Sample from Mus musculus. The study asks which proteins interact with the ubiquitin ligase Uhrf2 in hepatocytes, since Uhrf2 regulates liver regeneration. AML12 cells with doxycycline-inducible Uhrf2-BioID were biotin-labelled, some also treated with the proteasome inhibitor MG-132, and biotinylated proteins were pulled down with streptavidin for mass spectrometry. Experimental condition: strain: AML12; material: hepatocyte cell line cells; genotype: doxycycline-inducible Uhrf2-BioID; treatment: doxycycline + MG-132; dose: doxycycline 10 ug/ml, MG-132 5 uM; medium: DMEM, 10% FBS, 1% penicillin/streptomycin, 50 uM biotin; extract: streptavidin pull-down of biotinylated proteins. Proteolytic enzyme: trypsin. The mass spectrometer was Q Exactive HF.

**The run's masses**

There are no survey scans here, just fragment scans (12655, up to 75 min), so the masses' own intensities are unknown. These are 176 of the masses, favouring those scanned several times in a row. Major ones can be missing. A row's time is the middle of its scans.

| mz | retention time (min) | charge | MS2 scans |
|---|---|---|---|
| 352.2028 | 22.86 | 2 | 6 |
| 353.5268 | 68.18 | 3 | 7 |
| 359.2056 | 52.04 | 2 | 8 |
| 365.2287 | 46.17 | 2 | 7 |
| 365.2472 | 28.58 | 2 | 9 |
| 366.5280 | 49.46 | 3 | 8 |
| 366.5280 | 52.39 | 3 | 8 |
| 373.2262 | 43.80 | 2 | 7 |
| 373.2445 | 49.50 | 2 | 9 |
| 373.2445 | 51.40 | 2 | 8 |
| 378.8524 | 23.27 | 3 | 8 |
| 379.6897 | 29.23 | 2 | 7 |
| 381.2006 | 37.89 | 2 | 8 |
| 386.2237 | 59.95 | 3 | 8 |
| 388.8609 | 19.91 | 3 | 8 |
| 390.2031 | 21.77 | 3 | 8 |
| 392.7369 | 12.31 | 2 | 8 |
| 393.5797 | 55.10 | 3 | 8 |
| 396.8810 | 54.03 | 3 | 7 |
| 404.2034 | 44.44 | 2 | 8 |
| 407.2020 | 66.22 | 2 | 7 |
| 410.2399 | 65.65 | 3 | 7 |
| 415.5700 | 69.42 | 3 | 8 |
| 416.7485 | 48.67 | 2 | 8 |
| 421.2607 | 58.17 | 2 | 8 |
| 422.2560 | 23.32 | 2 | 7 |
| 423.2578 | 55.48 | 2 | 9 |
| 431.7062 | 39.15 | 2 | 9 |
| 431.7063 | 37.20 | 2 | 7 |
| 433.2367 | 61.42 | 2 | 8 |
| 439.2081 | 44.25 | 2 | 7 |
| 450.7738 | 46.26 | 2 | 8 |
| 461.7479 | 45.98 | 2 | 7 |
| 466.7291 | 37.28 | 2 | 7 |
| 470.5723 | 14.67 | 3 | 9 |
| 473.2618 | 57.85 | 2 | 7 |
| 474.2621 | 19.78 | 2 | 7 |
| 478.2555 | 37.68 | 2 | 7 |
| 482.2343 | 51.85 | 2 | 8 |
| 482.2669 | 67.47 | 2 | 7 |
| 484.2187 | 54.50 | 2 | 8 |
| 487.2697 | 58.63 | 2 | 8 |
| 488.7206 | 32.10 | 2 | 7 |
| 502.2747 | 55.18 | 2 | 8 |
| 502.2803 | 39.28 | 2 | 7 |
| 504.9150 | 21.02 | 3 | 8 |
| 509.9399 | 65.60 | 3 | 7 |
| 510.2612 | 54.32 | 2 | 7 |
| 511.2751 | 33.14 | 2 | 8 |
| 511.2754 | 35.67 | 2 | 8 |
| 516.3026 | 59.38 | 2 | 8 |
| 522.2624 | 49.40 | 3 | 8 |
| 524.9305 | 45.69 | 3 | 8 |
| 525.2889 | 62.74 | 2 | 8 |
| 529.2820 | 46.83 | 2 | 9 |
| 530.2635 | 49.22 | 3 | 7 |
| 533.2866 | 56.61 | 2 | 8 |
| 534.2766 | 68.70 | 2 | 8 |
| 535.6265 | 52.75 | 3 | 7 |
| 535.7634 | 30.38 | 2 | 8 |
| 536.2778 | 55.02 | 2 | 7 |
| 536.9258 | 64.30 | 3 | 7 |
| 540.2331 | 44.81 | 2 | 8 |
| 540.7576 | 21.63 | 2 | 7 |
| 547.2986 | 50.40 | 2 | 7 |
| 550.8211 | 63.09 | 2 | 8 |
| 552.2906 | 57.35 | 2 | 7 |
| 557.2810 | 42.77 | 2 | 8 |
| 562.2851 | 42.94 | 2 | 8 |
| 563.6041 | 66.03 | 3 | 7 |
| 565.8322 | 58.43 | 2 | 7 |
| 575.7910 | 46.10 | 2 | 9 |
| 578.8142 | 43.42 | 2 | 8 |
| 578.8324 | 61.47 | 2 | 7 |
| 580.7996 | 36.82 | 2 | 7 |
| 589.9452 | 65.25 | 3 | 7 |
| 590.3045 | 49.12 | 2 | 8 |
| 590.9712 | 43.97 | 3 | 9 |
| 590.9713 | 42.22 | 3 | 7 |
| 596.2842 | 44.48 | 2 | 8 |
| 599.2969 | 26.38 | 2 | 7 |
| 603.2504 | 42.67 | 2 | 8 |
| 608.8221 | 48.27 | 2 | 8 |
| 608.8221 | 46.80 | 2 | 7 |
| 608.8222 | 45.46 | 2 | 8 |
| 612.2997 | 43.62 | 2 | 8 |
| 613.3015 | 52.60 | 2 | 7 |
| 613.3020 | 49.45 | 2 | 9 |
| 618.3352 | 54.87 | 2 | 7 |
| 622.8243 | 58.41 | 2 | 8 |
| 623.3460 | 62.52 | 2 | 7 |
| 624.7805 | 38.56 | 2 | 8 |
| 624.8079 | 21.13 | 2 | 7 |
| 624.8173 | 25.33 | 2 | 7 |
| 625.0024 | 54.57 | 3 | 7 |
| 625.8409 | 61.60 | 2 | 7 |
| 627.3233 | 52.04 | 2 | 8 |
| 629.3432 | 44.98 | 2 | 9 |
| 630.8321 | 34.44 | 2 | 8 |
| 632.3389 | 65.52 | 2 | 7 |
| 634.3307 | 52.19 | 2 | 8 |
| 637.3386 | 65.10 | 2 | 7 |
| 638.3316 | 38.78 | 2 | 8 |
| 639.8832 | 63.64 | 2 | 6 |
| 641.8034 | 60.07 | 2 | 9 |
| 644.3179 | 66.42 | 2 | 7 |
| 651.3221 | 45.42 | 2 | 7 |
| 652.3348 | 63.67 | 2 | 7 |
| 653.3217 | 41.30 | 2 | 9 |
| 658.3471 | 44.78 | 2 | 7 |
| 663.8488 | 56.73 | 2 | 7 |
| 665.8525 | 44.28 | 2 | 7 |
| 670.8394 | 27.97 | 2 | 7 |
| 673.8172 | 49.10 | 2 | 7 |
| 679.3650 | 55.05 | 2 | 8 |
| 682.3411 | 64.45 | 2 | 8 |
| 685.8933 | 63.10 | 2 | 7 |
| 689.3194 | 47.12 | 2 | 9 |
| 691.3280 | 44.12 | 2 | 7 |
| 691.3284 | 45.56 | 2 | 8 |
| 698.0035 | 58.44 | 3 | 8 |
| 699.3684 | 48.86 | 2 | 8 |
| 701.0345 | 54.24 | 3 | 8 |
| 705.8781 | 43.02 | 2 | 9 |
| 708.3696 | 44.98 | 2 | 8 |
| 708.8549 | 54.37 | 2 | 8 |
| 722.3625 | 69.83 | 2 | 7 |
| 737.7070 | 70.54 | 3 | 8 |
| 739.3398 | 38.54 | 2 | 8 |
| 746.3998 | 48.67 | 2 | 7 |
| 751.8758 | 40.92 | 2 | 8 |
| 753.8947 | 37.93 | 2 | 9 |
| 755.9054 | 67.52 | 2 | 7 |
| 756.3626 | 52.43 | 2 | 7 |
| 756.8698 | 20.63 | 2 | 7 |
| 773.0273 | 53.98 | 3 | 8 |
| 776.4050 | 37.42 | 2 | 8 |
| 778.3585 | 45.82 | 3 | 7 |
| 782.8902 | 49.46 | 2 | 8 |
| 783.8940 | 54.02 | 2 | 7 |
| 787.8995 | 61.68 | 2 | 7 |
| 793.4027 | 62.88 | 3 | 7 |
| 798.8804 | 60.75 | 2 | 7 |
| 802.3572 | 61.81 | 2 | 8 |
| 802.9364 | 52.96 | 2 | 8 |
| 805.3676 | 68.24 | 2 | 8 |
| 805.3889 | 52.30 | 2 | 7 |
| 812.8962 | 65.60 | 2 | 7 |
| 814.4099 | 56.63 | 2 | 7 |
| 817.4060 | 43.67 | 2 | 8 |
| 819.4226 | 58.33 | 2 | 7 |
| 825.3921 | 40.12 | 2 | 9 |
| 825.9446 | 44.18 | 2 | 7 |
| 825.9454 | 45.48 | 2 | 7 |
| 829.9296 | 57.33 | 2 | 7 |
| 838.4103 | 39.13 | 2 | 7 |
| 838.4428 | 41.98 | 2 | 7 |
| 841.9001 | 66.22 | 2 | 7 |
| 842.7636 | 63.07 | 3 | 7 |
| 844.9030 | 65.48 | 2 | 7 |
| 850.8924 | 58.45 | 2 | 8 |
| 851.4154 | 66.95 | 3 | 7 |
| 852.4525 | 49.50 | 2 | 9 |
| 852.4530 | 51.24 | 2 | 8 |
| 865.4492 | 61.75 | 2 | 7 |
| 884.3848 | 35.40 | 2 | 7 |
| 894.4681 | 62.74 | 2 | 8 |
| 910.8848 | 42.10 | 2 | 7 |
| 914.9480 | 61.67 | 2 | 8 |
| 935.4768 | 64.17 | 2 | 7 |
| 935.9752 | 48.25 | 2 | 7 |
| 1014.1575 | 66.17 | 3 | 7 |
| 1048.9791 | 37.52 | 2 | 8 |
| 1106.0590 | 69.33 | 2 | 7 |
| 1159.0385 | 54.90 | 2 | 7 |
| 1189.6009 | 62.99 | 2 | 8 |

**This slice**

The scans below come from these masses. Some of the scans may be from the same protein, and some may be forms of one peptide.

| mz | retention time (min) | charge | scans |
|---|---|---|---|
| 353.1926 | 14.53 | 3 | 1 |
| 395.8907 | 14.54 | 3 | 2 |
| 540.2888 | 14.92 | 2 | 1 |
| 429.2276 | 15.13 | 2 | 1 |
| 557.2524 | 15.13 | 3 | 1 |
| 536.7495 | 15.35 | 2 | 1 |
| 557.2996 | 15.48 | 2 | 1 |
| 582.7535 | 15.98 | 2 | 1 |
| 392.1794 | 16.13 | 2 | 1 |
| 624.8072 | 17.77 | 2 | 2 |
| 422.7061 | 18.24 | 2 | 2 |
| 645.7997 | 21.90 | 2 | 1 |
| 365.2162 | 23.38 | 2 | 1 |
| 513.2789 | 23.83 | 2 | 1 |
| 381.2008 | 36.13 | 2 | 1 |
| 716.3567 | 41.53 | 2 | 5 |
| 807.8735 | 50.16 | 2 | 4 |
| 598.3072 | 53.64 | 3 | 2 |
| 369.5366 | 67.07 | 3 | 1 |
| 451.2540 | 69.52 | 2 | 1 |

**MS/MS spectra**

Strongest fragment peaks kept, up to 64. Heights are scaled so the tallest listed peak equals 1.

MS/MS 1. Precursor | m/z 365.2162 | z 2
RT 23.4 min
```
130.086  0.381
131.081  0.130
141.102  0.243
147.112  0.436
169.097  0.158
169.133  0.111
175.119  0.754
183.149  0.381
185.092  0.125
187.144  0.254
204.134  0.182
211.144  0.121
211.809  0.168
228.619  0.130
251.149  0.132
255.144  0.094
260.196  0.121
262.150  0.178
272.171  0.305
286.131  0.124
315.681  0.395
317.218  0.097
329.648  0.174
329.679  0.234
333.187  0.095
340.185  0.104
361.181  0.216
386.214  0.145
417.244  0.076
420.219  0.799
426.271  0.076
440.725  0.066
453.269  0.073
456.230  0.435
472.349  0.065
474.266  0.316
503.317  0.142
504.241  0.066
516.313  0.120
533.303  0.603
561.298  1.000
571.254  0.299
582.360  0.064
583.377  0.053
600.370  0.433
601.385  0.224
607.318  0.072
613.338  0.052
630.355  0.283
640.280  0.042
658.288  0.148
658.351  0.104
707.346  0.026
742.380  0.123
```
Proposed peptide: VPLSASR (99%)
What each peak is:
- y(1), 175.119
- y(2), 262.150
- y(3), 333.187
- y(4), 420.219
- y(5), 533.303
- y(6), 630.355
- y(6)^2, 315.681
- a(2), 169.133
Likely also present: VIHEQVNPR/3 at m/z 364.54, with y(2) 272.171, y(3) 386.214, b(5) 607.318, y(5) 613.338, y(6) 742.380

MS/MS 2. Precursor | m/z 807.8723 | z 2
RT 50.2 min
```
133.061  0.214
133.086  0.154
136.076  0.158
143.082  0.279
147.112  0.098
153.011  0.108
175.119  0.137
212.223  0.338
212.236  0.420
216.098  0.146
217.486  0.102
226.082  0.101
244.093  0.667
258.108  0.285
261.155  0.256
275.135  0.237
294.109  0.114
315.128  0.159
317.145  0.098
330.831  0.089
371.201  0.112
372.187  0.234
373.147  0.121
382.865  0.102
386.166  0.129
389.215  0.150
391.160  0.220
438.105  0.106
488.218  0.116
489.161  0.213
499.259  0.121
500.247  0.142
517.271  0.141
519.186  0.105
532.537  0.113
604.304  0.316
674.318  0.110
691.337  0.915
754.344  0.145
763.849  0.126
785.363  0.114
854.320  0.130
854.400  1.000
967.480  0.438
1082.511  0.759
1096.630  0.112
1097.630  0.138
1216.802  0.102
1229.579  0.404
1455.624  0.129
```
Proposed peptide: AADQFDLYSSQQNK (99%)
What each peak is:
- y(1), 147.112
- y(2), 261.155
- y(3), 389.215
- y(4), 517.271
- y(5), 604.304
- y(6), 691.337
- y(7), 854.400
- y(8), 967.480
- y(9), 1082.511
- y(10), 1229.579
- b(2), 143.082
- b(3), 258.108
- b(4), 386.166
- y(3)-H2O, 371.201
- y(3)-NH3, 372.187
- y(4)-H2O, 499.259
- y(4)-NH3, 500.247
- y(12)-NH3, 1455.624
- internal-SQ, 216.098
- internal-DQ, 244.093
- internal-ADQ, 315.128
- internal-DQF, 391.160
- imm. Y, 136.076

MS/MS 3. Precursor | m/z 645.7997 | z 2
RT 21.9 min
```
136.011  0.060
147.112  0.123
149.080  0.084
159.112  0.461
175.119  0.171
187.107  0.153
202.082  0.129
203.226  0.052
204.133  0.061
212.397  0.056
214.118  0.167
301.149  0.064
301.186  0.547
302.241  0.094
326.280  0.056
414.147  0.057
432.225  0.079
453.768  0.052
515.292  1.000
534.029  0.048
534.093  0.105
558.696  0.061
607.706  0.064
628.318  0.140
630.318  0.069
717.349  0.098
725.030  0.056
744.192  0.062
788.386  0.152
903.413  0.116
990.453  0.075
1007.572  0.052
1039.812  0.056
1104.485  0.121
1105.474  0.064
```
Proposed peptide: SVNSDASDPGSVR (99%)
What each peak is:
- y(1), 175.119
- y(5), 515.292
- y(6), 630.318
- y(7), 717.349
- y(8), 788.386
- y(9), 903.413
- y(10), 990.453
- y(11), 1104.485
- b(2), 187.107
- b(3), 301.149
- a(2), 159.112
- internal-NS, 202.082
- internal-VN, 214.118

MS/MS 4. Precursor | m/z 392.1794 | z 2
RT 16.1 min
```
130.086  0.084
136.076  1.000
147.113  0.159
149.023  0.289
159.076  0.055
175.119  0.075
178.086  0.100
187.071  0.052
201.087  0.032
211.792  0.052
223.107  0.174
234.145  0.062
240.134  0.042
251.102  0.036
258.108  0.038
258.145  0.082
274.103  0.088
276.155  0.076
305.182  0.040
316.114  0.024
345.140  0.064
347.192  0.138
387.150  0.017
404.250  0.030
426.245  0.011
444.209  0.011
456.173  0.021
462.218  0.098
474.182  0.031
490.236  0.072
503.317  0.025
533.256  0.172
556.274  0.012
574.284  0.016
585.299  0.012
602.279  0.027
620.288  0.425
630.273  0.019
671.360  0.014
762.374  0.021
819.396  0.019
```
Proposed peptide: YSADAEK (99%)
What each peak is:
- y(1), 147.113
- y(2), 276.155
- y(3), 347.192
- y(4), 462.218
- y(5), 533.256
- y(6), 620.288
- b(2), 251.102
- y(1)-NH3, 130.086
- y(2)-H2O, 258.145
- y(4)-H2O, 444.209
- y(6)-H2O, 602.279
- a(2), 223.107
- internal-SA, 159.076
- internal-AD, 187.071
- internal-AE, 201.087
- internal-ADA, 258.108
- internal-SAD, 274.103
- internal-DAE, 316.114
- internal-SADA, 345.140
- internal-ADAE, 387.150
- imm. Y, 136.076

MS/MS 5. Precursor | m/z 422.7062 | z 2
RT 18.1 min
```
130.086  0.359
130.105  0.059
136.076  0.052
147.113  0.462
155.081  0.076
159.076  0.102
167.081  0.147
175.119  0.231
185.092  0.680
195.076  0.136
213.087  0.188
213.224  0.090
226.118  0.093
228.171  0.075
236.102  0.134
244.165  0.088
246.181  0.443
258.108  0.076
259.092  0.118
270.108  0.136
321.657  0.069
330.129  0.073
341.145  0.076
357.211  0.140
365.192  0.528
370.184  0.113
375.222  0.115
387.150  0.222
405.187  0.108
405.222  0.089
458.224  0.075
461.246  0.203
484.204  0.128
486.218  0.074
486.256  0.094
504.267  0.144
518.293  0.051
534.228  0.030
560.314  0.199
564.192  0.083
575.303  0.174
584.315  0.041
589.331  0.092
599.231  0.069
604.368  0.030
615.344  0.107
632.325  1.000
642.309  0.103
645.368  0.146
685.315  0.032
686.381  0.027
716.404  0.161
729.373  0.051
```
Proposed peptide: DPGAEEVK (99%)
What each peak is:
- y(1), 147.113
- y(2), 246.181
- y(3), 375.222
- y(4), 504.267
- y(5), 575.303
- y(6), 632.325
- y(7), 729.373
- y(7)^2, 365.192
- b(2), 213.087
- b(3), 270.108
- b(4), 341.145
- b(6), 599.231
- y(1)-NH3, 130.086
- y(2)-H2O, 228.171
- y(3)-H2O, 357.211
- y(4)-H2O, 486.256
- b(2)-H2O, 195.076
- a(2), 185.092
- internal-PG, 155.081
- internal-PGA, 226.118
- internal-GAE, 258.108
- internal-EE, 259.092
- internal-AEE, 330.129
- internal-GAEE, 387.150
- internal-PGAEE, 484.204

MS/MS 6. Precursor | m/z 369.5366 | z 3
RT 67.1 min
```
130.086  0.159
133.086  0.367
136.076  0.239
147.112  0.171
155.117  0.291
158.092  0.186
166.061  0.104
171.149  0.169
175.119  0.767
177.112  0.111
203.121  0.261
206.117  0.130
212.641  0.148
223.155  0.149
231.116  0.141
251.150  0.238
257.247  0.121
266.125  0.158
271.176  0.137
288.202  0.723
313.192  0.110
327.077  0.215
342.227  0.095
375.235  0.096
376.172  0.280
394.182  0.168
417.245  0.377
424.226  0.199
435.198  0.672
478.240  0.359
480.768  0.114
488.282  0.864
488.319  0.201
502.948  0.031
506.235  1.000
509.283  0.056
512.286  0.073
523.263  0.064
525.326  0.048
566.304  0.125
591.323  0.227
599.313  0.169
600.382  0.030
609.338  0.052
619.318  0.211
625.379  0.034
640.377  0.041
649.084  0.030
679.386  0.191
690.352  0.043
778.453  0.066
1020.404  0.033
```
Proposed peptide: YRDAIAEIR (99%)
What each peak is:
- y(1), 175.119
- y(2), 288.202
- y(3), 417.245
- y(4), 488.282
- b(3), 435.198
- b(4), 506.235
- b(5), 619.318
- b(6), 690.352
- y(1)-NH3, 158.092
- y(2)-NH3, 271.176
- a(4), 478.240
- a(5), 591.323
- imm. Y, 136.076
Likely also present: VMVVLGPHAGK/3 at m/z 369.88, with y(1) 147.112, b(2) 231.116, y(5) 509.283, y(6) 566.304, y(7) 679.386, y(8) 778.453

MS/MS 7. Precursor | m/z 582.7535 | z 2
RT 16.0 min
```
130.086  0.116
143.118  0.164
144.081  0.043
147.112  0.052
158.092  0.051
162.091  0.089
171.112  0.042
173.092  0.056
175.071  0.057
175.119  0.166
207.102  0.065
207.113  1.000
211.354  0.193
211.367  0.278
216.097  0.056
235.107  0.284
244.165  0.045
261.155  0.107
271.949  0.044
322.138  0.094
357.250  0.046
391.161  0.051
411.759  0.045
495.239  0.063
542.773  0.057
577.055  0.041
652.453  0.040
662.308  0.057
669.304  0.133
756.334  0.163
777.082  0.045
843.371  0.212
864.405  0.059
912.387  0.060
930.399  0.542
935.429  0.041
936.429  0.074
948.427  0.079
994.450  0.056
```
Proposed peptide: SFSSSSSSSSSK (99%)
What each peak is:
- y(1), 147.112
- y(5), 495.239
- y(7), 669.304
- y(8), 756.334
- y(9), 843.371
- y(10), 930.399
- b(2), 235.107
- b(3), 322.138
- y(1)-NH3, 130.086
- y(10)-H2O, 912.387
- b(4)-H2O, 391.161
- a(2), 207.113
- internal-SS, 175.071

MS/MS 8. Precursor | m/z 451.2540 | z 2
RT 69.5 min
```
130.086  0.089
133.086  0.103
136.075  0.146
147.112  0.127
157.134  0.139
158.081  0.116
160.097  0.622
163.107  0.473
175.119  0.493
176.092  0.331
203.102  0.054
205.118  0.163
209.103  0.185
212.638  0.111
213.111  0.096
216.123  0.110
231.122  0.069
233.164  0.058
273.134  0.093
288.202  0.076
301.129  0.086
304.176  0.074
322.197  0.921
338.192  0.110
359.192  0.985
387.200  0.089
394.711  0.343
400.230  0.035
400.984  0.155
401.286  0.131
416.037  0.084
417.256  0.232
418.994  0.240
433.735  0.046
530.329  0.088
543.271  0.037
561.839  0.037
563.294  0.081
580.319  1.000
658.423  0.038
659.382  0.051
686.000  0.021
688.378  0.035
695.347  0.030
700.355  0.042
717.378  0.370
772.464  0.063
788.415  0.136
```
Proposed peptide: LEEELLR (90%)
What each peak is:
- y(1), 175.119
- y(2), 288.202
- y(3), 401.286
- y(4), 530.329
- y(6), 788.415
- y(6)^2, 394.711

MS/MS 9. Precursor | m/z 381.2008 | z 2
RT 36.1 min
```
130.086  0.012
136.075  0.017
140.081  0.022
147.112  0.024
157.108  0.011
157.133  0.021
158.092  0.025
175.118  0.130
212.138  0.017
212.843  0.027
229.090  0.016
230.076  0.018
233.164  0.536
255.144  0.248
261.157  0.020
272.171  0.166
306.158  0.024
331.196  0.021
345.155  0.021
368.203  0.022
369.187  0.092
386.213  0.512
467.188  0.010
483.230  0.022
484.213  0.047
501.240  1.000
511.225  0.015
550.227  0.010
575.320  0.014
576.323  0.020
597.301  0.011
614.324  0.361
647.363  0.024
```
Proposed peptide: no reliable match

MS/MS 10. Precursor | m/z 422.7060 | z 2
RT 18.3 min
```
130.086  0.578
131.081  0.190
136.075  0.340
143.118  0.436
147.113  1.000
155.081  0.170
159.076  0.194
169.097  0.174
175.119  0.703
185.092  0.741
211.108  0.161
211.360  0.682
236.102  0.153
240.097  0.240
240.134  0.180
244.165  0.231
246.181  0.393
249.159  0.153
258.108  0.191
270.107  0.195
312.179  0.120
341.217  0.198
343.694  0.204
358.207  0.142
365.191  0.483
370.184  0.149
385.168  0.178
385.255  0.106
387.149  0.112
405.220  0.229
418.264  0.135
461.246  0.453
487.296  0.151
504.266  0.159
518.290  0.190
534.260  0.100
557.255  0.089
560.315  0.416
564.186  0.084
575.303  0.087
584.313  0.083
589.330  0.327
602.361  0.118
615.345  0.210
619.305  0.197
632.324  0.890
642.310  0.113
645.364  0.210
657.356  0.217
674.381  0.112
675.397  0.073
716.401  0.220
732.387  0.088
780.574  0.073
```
Same precursor as scan 5 and at about the same time. The peaks in common include that scan's b(3), y(1), y(2), y(4), y(5), y(6) and y(7)^2.
Proposed peptide: DPGAEEVK (99%)
What each peak is:
- y(1), 147.113
- y(2), 246.181
- y(4), 504.266
- y(5), 575.303
- y(6), 632.324
- y(7)^2, 365.191
- b(3), 270.107
- y(1)-NH3, 130.086
- a(2), 185.092
- internal-GAE-H2O, 240.097
- internal-GAE, 258.108
- internal-GAEE, 387.149

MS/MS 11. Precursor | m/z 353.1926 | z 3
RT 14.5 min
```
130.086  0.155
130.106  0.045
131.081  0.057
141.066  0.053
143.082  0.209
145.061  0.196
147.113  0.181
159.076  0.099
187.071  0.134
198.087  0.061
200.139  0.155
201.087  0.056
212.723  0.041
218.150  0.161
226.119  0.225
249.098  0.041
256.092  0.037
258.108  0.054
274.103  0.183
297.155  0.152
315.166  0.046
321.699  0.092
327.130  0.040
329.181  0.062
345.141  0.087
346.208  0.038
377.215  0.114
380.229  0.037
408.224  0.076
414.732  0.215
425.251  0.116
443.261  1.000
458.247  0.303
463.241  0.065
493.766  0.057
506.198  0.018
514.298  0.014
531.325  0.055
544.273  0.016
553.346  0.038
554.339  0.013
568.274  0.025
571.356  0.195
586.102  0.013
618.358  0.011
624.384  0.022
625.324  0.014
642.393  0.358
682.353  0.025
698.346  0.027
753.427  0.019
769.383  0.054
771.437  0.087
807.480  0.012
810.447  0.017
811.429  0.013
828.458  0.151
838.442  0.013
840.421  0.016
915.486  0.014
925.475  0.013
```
Proposed peptide: AASGEAKPQAK (99%)
What each peak is:
- y(1), 147.113
- y(2), 218.150
- y(3), 346.208
- y(4), 443.261
- y(5), 571.356
- y(6), 642.393
- y(6)^2, 321.699
- y(7), 771.437
- y(8), 828.458
- y(8)^2, 414.732
- y(9), 915.486
- y(9)^2, 458.247
- y(10)^2, 493.766
- b(2), 143.082
- b(9), 840.421
- y(1)-NH3, 130.086
- y(2)-H2O, 200.139
- y(3)-NH3, 329.181
- y(4)-H2O, 425.251
- y(7)-H2O, 753.427
- y(7)-H2O^2, 377.215
- y(8)-H2O, 810.447
- y(8)-NH3, 811.429
- internal-AS-CO, 131.081
- internal-AS-H2O, 141.066
- internal-SG, 145.061
- internal-AS, 159.076
- internal-GE, 187.071
- internal-EA, 201.087
- internal-PQ, 226.119
- internal-SGE-H2O, 256.092
- internal-GEA, 258.108
- internal-SGE, 274.103
- internal-PQA, 297.155
- internal-ASGE, 345.141

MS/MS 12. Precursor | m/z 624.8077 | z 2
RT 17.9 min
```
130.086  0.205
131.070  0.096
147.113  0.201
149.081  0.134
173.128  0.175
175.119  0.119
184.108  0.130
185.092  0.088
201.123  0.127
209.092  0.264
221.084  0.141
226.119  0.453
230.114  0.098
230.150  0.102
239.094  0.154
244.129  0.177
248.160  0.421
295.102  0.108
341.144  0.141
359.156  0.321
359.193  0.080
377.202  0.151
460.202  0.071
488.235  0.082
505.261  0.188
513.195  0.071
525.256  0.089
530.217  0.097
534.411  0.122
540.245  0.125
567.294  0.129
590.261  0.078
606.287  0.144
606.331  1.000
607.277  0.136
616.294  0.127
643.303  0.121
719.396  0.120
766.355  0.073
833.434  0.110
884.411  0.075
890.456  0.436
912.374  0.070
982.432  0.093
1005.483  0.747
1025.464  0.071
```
Proposed peptide: DKDGNITQETK (99%)
What each peak is:
- y(1), 147.113
- y(2), 248.160
- y(3), 377.202
- y(4), 505.261
- y(6), 719.396
- y(7), 833.434
- y(8), 890.456
- y(9), 1005.483
- y(10)^2, 567.294
- b(2), 244.129
- b(3), 359.156
- b(5), 530.217
- b(6), 643.303
- y(1)-NH3, 130.086
- y(2)-H2O, 230.150
- y(3)-H2O, 359.193
- y(4)-NH3, 488.235
- b(2)-H2O, 226.119
- b(3)-H2O, 341.144
- b(5)-NH3, 513.195
- precursor-NH3^2, 616.294
- internal-TQ, 230.114
- internal-TQET, 460.202

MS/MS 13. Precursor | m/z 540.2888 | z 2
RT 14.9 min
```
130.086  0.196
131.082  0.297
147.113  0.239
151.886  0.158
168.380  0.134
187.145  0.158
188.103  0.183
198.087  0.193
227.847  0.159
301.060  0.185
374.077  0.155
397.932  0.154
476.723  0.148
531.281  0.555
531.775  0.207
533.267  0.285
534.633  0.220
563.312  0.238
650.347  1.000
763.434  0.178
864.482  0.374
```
Proposed peptide: QSTLSSSNKK (95%)
What each peak is:
- y(1), 147.113
- y(5), 563.312
- y(6), 650.347
- y(7), 763.434
- y(8), 864.482
- y(1)-NH3, 130.086
- b(2)-H2O, 198.087
- a(2), 188.103
- precursor-H2O^2, 531.281
- precursor-NH3^2, 531.775

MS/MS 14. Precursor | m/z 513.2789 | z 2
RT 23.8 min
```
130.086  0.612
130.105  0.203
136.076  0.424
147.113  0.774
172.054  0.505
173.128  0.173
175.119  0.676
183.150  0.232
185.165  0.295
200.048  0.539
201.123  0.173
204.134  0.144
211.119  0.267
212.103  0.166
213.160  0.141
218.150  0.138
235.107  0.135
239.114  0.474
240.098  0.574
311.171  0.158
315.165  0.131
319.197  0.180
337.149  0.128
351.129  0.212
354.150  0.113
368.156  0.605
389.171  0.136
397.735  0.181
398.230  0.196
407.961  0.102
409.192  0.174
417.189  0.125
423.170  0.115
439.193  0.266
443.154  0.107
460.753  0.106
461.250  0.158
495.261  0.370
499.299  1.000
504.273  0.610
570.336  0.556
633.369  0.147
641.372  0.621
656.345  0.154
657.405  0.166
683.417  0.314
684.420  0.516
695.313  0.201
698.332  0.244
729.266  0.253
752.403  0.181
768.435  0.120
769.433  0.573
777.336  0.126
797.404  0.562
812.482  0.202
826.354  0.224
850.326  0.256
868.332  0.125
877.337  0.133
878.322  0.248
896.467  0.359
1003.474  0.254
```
Proposed peptide: QQQAAPNLR (95%)
What each peak is:
- y(1), 175.119
- y(4), 499.299
- y(5), 570.336
- y(6), 641.372
- y(7), 769.433
- y(7)-NH3, 752.403
- b(2)-H2O, 239.114
- b(2)-NH3, 240.098
- b(3)-NH3, 368.156
- b(4)-NH3, 439.193
- precursor-H2O^2, 504.273

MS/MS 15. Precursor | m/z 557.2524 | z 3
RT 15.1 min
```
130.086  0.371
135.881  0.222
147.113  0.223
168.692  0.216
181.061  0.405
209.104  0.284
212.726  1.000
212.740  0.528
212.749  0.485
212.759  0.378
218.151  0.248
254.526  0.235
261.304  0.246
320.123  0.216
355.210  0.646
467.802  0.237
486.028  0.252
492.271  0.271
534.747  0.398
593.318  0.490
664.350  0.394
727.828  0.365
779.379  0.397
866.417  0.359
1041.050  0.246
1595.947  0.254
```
Proposed peptide: SQKDEESSDATHHAK (99%)
What each peak is:
- y(1), 147.113
- y(2), 218.151
- y(3), 355.210
- y(4), 492.271
- y(5), 593.318
- y(6), 664.350
- y(7), 779.379
- y(8), 866.417
- y(13)^2, 727.828
- y(1)-NH3, 130.086
- internal-HA, 209.104

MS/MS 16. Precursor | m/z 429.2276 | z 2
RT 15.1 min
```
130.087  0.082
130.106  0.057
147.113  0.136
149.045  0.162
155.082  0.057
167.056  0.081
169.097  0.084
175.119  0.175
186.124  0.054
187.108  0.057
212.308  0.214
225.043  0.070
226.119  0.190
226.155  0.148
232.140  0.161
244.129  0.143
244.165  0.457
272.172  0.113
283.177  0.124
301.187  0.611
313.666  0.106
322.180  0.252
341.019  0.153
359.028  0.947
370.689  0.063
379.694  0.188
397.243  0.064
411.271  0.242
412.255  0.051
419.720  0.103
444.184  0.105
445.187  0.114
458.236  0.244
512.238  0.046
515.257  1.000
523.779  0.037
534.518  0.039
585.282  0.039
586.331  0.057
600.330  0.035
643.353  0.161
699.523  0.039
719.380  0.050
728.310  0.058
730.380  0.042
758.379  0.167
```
Proposed peptide: VDKGPEGR (99%)
What each peak is:
- y(1), 175.119
- y(2), 232.140
- y(4), 458.236
- y(5), 515.257
- y(6), 643.353
- y(6)^2, 322.180
- y(7), 758.379
- y(7)^2, 379.694
- y(7)-H2O^2, 370.689
- a(2), 187.108
- internal-KGP, 283.177

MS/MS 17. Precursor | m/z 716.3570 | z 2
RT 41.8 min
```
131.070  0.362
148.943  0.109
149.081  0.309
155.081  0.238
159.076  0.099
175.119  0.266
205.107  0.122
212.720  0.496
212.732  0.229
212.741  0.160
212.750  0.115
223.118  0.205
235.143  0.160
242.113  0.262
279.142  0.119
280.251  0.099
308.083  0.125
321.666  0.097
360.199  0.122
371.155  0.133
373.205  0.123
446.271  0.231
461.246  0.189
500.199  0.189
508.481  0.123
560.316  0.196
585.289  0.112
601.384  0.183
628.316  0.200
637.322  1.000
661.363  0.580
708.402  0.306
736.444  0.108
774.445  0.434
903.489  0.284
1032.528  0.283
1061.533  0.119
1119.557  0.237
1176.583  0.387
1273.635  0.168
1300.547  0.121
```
Proposed peptide: ASPGSEELTVTNAR (99%)
What each peak is:
- y(1), 175.119
- y(3), 360.199
- y(4), 461.246
- y(5), 560.316
- y(6), 661.363
- y(7), 774.445
- y(8), 903.489
- y(9), 1032.528
- y(10), 1119.557
- y(11), 1176.583
- y(12), 1273.635
- y(12)^2, 637.322
- b(2), 159.076
- y(12)-H2O^2, 628.316
- internal-PG, 155.081
- internal-SPG, 242.113
- internal-PGSE, 371.155
- internal-PGSEE, 500.199

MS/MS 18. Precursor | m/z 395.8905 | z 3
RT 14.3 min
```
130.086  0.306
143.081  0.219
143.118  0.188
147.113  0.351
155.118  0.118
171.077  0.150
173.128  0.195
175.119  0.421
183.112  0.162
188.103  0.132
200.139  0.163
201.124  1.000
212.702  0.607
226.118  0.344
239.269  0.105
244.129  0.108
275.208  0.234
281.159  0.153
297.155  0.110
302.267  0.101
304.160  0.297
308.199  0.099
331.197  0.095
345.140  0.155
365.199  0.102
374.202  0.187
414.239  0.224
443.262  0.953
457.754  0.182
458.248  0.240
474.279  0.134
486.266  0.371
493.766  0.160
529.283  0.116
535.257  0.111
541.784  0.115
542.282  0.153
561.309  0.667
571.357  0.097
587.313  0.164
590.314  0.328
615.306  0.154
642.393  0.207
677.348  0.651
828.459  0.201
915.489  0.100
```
Compared with scan 11, the neutral mass is about 128.09 Da heavier. Shared peaks include that scan's y(1), y(4), y(5), y(6), y(8), y(9), y(9)^2 and y(10)^2.
Proposed peptide: KAASGEAKPQAK (99%)
What each peak is:
- y(1), 147.113
- y(4), 443.262
- y(5), 571.357
- y(6), 642.393
- y(8), 828.459
- y(9), 915.489
- y(9)^2, 458.248
- y(10)^2, 493.766
- y(11)^2, 529.283
- b(2), 200.139
- b(7), 615.306
- y(1)-NH3, 130.086
- y(2)-NH3, 201.124
- b(2)-NH3, 183.112
- a(7), 587.313
- internal-PQA, 297.155
- internal-ASGE, 345.140

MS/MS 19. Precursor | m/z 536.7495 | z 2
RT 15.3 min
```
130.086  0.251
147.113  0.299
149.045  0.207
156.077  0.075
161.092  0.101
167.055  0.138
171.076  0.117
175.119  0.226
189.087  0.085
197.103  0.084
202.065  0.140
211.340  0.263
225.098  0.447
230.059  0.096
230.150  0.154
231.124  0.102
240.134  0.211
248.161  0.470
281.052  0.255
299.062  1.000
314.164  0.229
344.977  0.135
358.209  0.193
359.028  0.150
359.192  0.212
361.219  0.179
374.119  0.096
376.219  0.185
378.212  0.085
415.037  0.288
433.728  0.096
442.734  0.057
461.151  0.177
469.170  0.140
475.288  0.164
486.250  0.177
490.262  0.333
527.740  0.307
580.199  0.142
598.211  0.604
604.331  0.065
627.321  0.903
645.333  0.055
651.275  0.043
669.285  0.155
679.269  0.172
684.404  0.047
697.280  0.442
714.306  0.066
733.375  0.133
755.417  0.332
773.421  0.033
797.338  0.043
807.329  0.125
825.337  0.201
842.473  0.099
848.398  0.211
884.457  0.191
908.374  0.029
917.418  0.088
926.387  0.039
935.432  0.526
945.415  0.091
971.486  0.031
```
Proposed peptide: HSDEEVQTK (99%)
What each peak is:
- y(1), 147.113
- y(2), 248.161
- y(3), 376.219
- y(4), 475.288
- y(5), 604.331
- y(6), 733.375
- y(7), 848.398
- y(8), 935.432
- b(2), 225.098
- b(4), 469.170
- b(5), 598.211
- b(6), 697.280
- b(7), 825.337
- b(8), 926.387
- y(1)-NH3, 130.086
- y(2)-H2O, 230.150
- y(3)-H2O, 358.209
- y(3)-NH3, 359.192
- y(8)-H2O, 917.418
- b(5)-H2O, 580.199
- b(6)-H2O, 679.269
- b(7)-H2O, 807.329
- b(8)-H2O, 908.374
- a(2), 197.103
- a(6), 669.285
- a(7), 797.338
- precursor-H2O^2, 527.740
- internal-DEE, 374.119
- internal-SDEE, 461.151
Likely also present: TSEKHESVR/2 at m/z 536.77, with y(1) 175.119, b(2) 189.087, y(3) 361.219, y(4) 490.262, y(5) 627.321, y(6) 755.417, y(7) 884.457, y(8) 971.486

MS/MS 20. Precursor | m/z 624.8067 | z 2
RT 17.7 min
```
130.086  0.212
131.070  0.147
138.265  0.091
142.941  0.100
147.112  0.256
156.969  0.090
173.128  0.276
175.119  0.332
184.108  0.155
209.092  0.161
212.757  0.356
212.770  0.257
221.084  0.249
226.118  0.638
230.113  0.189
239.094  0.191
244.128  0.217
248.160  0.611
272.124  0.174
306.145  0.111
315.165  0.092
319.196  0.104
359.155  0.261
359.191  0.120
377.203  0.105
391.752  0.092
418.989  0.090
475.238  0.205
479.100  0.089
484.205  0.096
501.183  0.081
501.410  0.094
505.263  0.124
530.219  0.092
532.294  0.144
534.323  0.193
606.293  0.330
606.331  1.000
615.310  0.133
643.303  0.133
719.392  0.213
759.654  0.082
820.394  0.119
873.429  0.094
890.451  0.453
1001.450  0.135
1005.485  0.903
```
Same precursor as scan 12 and at about the same time. Shared peaks include scan 12's b(6), y(1), y(2), y(3), y(4), y(6), y(8) and y(9).
Proposed peptide: DKDGNITQETK (99%)
What each peak is:
- y(1), 147.112
- y(2), 248.160
- y(3), 377.203
- y(4), 505.263
- y(6), 719.392
- y(8), 890.451
- y(9), 1005.485
- b(2), 244.128
- b(3), 359.155
- b(5), 530.219
- b(6), 643.303
- b(9), 1001.450
- y(1)-NH3, 130.086
- y(3)-H2O, 359.191
- y(8)-NH3, 873.429
- b(2)-H2O, 226.118
- a(6), 615.310
- internal-TQ, 230.113

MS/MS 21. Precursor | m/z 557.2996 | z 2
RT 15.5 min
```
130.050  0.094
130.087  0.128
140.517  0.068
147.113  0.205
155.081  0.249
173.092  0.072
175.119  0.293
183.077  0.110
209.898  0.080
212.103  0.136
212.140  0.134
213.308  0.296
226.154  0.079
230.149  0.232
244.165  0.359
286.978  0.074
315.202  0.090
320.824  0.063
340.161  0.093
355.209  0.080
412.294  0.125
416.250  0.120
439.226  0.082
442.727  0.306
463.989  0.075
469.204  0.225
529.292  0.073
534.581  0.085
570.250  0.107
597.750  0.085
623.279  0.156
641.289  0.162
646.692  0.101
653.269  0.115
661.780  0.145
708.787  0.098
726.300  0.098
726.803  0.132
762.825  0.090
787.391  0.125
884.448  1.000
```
Proposed peptide: TKPNQETAPK (99%)
What each peak is:
- y(1), 147.113
- y(2), 244.165
- y(3), 315.202
- y(4), 416.250
- y(7), 787.391
- y(8), 884.448
- y(8)^2, 442.727
- b(2), 230.149
- y(1)-NH3, 130.087
- y(2)-H2O, 226.154
- b(2)-H2O, 212.140
- internal-TA-H2O, 155.081
- internal-TA, 173.092
- internal-PN, 212.103
- internal-PNQ, 340.161
- internal-PNQE, 469.204
- internal-PNQET, 570.250
- internal-PNQETA, 641.289

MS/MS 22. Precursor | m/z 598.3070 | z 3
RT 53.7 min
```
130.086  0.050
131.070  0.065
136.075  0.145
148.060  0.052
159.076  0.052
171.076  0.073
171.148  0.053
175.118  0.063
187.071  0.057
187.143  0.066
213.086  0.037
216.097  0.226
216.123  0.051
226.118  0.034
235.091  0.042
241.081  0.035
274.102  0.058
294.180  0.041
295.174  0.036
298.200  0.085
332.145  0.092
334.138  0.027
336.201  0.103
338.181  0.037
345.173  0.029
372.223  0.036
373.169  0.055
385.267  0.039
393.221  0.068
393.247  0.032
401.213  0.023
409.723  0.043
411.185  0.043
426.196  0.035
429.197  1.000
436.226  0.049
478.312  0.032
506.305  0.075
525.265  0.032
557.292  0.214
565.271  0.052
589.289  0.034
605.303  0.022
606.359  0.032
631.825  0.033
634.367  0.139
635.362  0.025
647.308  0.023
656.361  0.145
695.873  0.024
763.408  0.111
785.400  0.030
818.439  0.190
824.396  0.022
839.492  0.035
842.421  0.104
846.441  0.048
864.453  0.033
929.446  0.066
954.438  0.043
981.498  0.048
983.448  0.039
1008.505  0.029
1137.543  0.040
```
Proposed peptide: VVHGLQETSGEVKPPSE (99%)
What each peak is:
- y(1), 148.060
- y(2), 235.091
- y(3), 332.145
- y(4), 429.197
- y(5), 557.292
- y(6), 656.361
- y(7), 785.400
- y(8), 842.421
- y(9), 929.446
- b(3), 336.201
- b(4), 393.221
- b(5), 506.305
- b(6), 634.367
- b(7), 763.408
- b(8), 864.453
- b(10), 1008.505
- b(11), 1137.543
- y(4)-H2O, 411.185
- b(8)-H2O, 846.441
- a(2), 171.148
- a(5), 478.312
- internal-GE-CO, 159.076
- internal-GE, 187.071
- internal-SGE, 274.102
- internal-SGEV, 373.169
- internal-HGLQ, 436.226

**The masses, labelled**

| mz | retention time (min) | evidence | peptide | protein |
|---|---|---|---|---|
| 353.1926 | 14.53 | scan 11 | AASGEAKPQAK | H1-2 |
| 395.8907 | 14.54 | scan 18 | KAASGEAKPQAK | H1-2 |
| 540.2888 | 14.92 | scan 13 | QSTLSSSNKK | Znf280d |
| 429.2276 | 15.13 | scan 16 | VDKGPEGR | Smtn |
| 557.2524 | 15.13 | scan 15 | SQKDEESSDATHHAK | Nipbl |
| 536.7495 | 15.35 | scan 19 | HSDEEVQTK | Nipbl |
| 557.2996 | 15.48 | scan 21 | TKPNQETAPK | Mdc1 |
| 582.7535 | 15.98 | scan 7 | SFSSSSSSSSSK | Smtn |
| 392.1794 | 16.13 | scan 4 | YSADAEK | Stag1 |
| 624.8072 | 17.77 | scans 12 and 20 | DKDGNITQETK | Nipbl |
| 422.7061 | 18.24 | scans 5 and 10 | DPGAEEVK | Mdc1 |
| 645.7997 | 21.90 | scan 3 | SVNSDASDPGSVR | Znf280d |
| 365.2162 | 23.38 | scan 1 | VPLSASR | Kifc1 |
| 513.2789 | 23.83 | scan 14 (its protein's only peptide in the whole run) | QQQAAPNLR | Bms1 (rests on one peptide) |
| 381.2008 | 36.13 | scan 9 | unknown | - |
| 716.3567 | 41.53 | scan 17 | ASPGSEELTVTNAR | Kifc1 |
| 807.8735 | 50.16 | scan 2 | AADQFDLYSSQQNK | UPF0461 protein C5orf24 homolog (Q80X32) |
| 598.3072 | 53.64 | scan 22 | VVHGLQETSGEVKPPSE | UPF0461 protein C5orf24 homolog (Q80X32) |
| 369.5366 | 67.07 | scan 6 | YRDAIAEIR | Stag1 (or a close relative) |
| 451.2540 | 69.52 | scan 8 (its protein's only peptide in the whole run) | LEEELLR | Tcea3 (or a close relative) (rests on one peptide) |

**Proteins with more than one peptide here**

- Scans 1 and 17: 2 peptides of Kinesin-like protein KIFC1 (Kifc1, Q9QWT9). These scans cover residues 30-36 and 491-504 of its 674 residues.
- Scans 2 and 22: 2 peptides of UPF0461 protein C5orf24 homolog (Q80X32). These scans cover residues 28-41 and 172-188 of its 188 residues.
- Scans 3 and 13: 2 peptides of Zinc finger protein 280D (Znf280d, Q68FE8). These scans cover residues 610-619 and 901-913 of its 974 residues.
- Scans 4 and 6: 2 peptides of Cohesin subunit SA-1 (Stag1, Q9D3E6). These scans cover residues 300-308 and 582-588 of its 1258 residues. 1 of the peptides could also come from a close relative.
- Scans 5, 10 and 21: 2 peptides of Mediator of DNA damage checkpoint protein 1 (Mdc1, Q5PSV9). These scans cover residues 417-424 and 1503-1512 of its 1707 residues.
- Scans 7 and 16: 2 peptides of Smoothelin (Smtn, Q921U8). These scans cover residues 566-573 and 711-722 of its 923 residues.
- Scans 11 and 18: 2 peptides of Histone H1.2 (H1-2, P15864). These scans cover residues 110-121 of its 212 residues.
- Scans 12, 15, 19 and 20: 3 peptides of Nipped-B-like protein (Nipbl, Q6KCD5). These scans cover residues 958-968, 1688-1702 and 2177-2185 of its 2798 residues.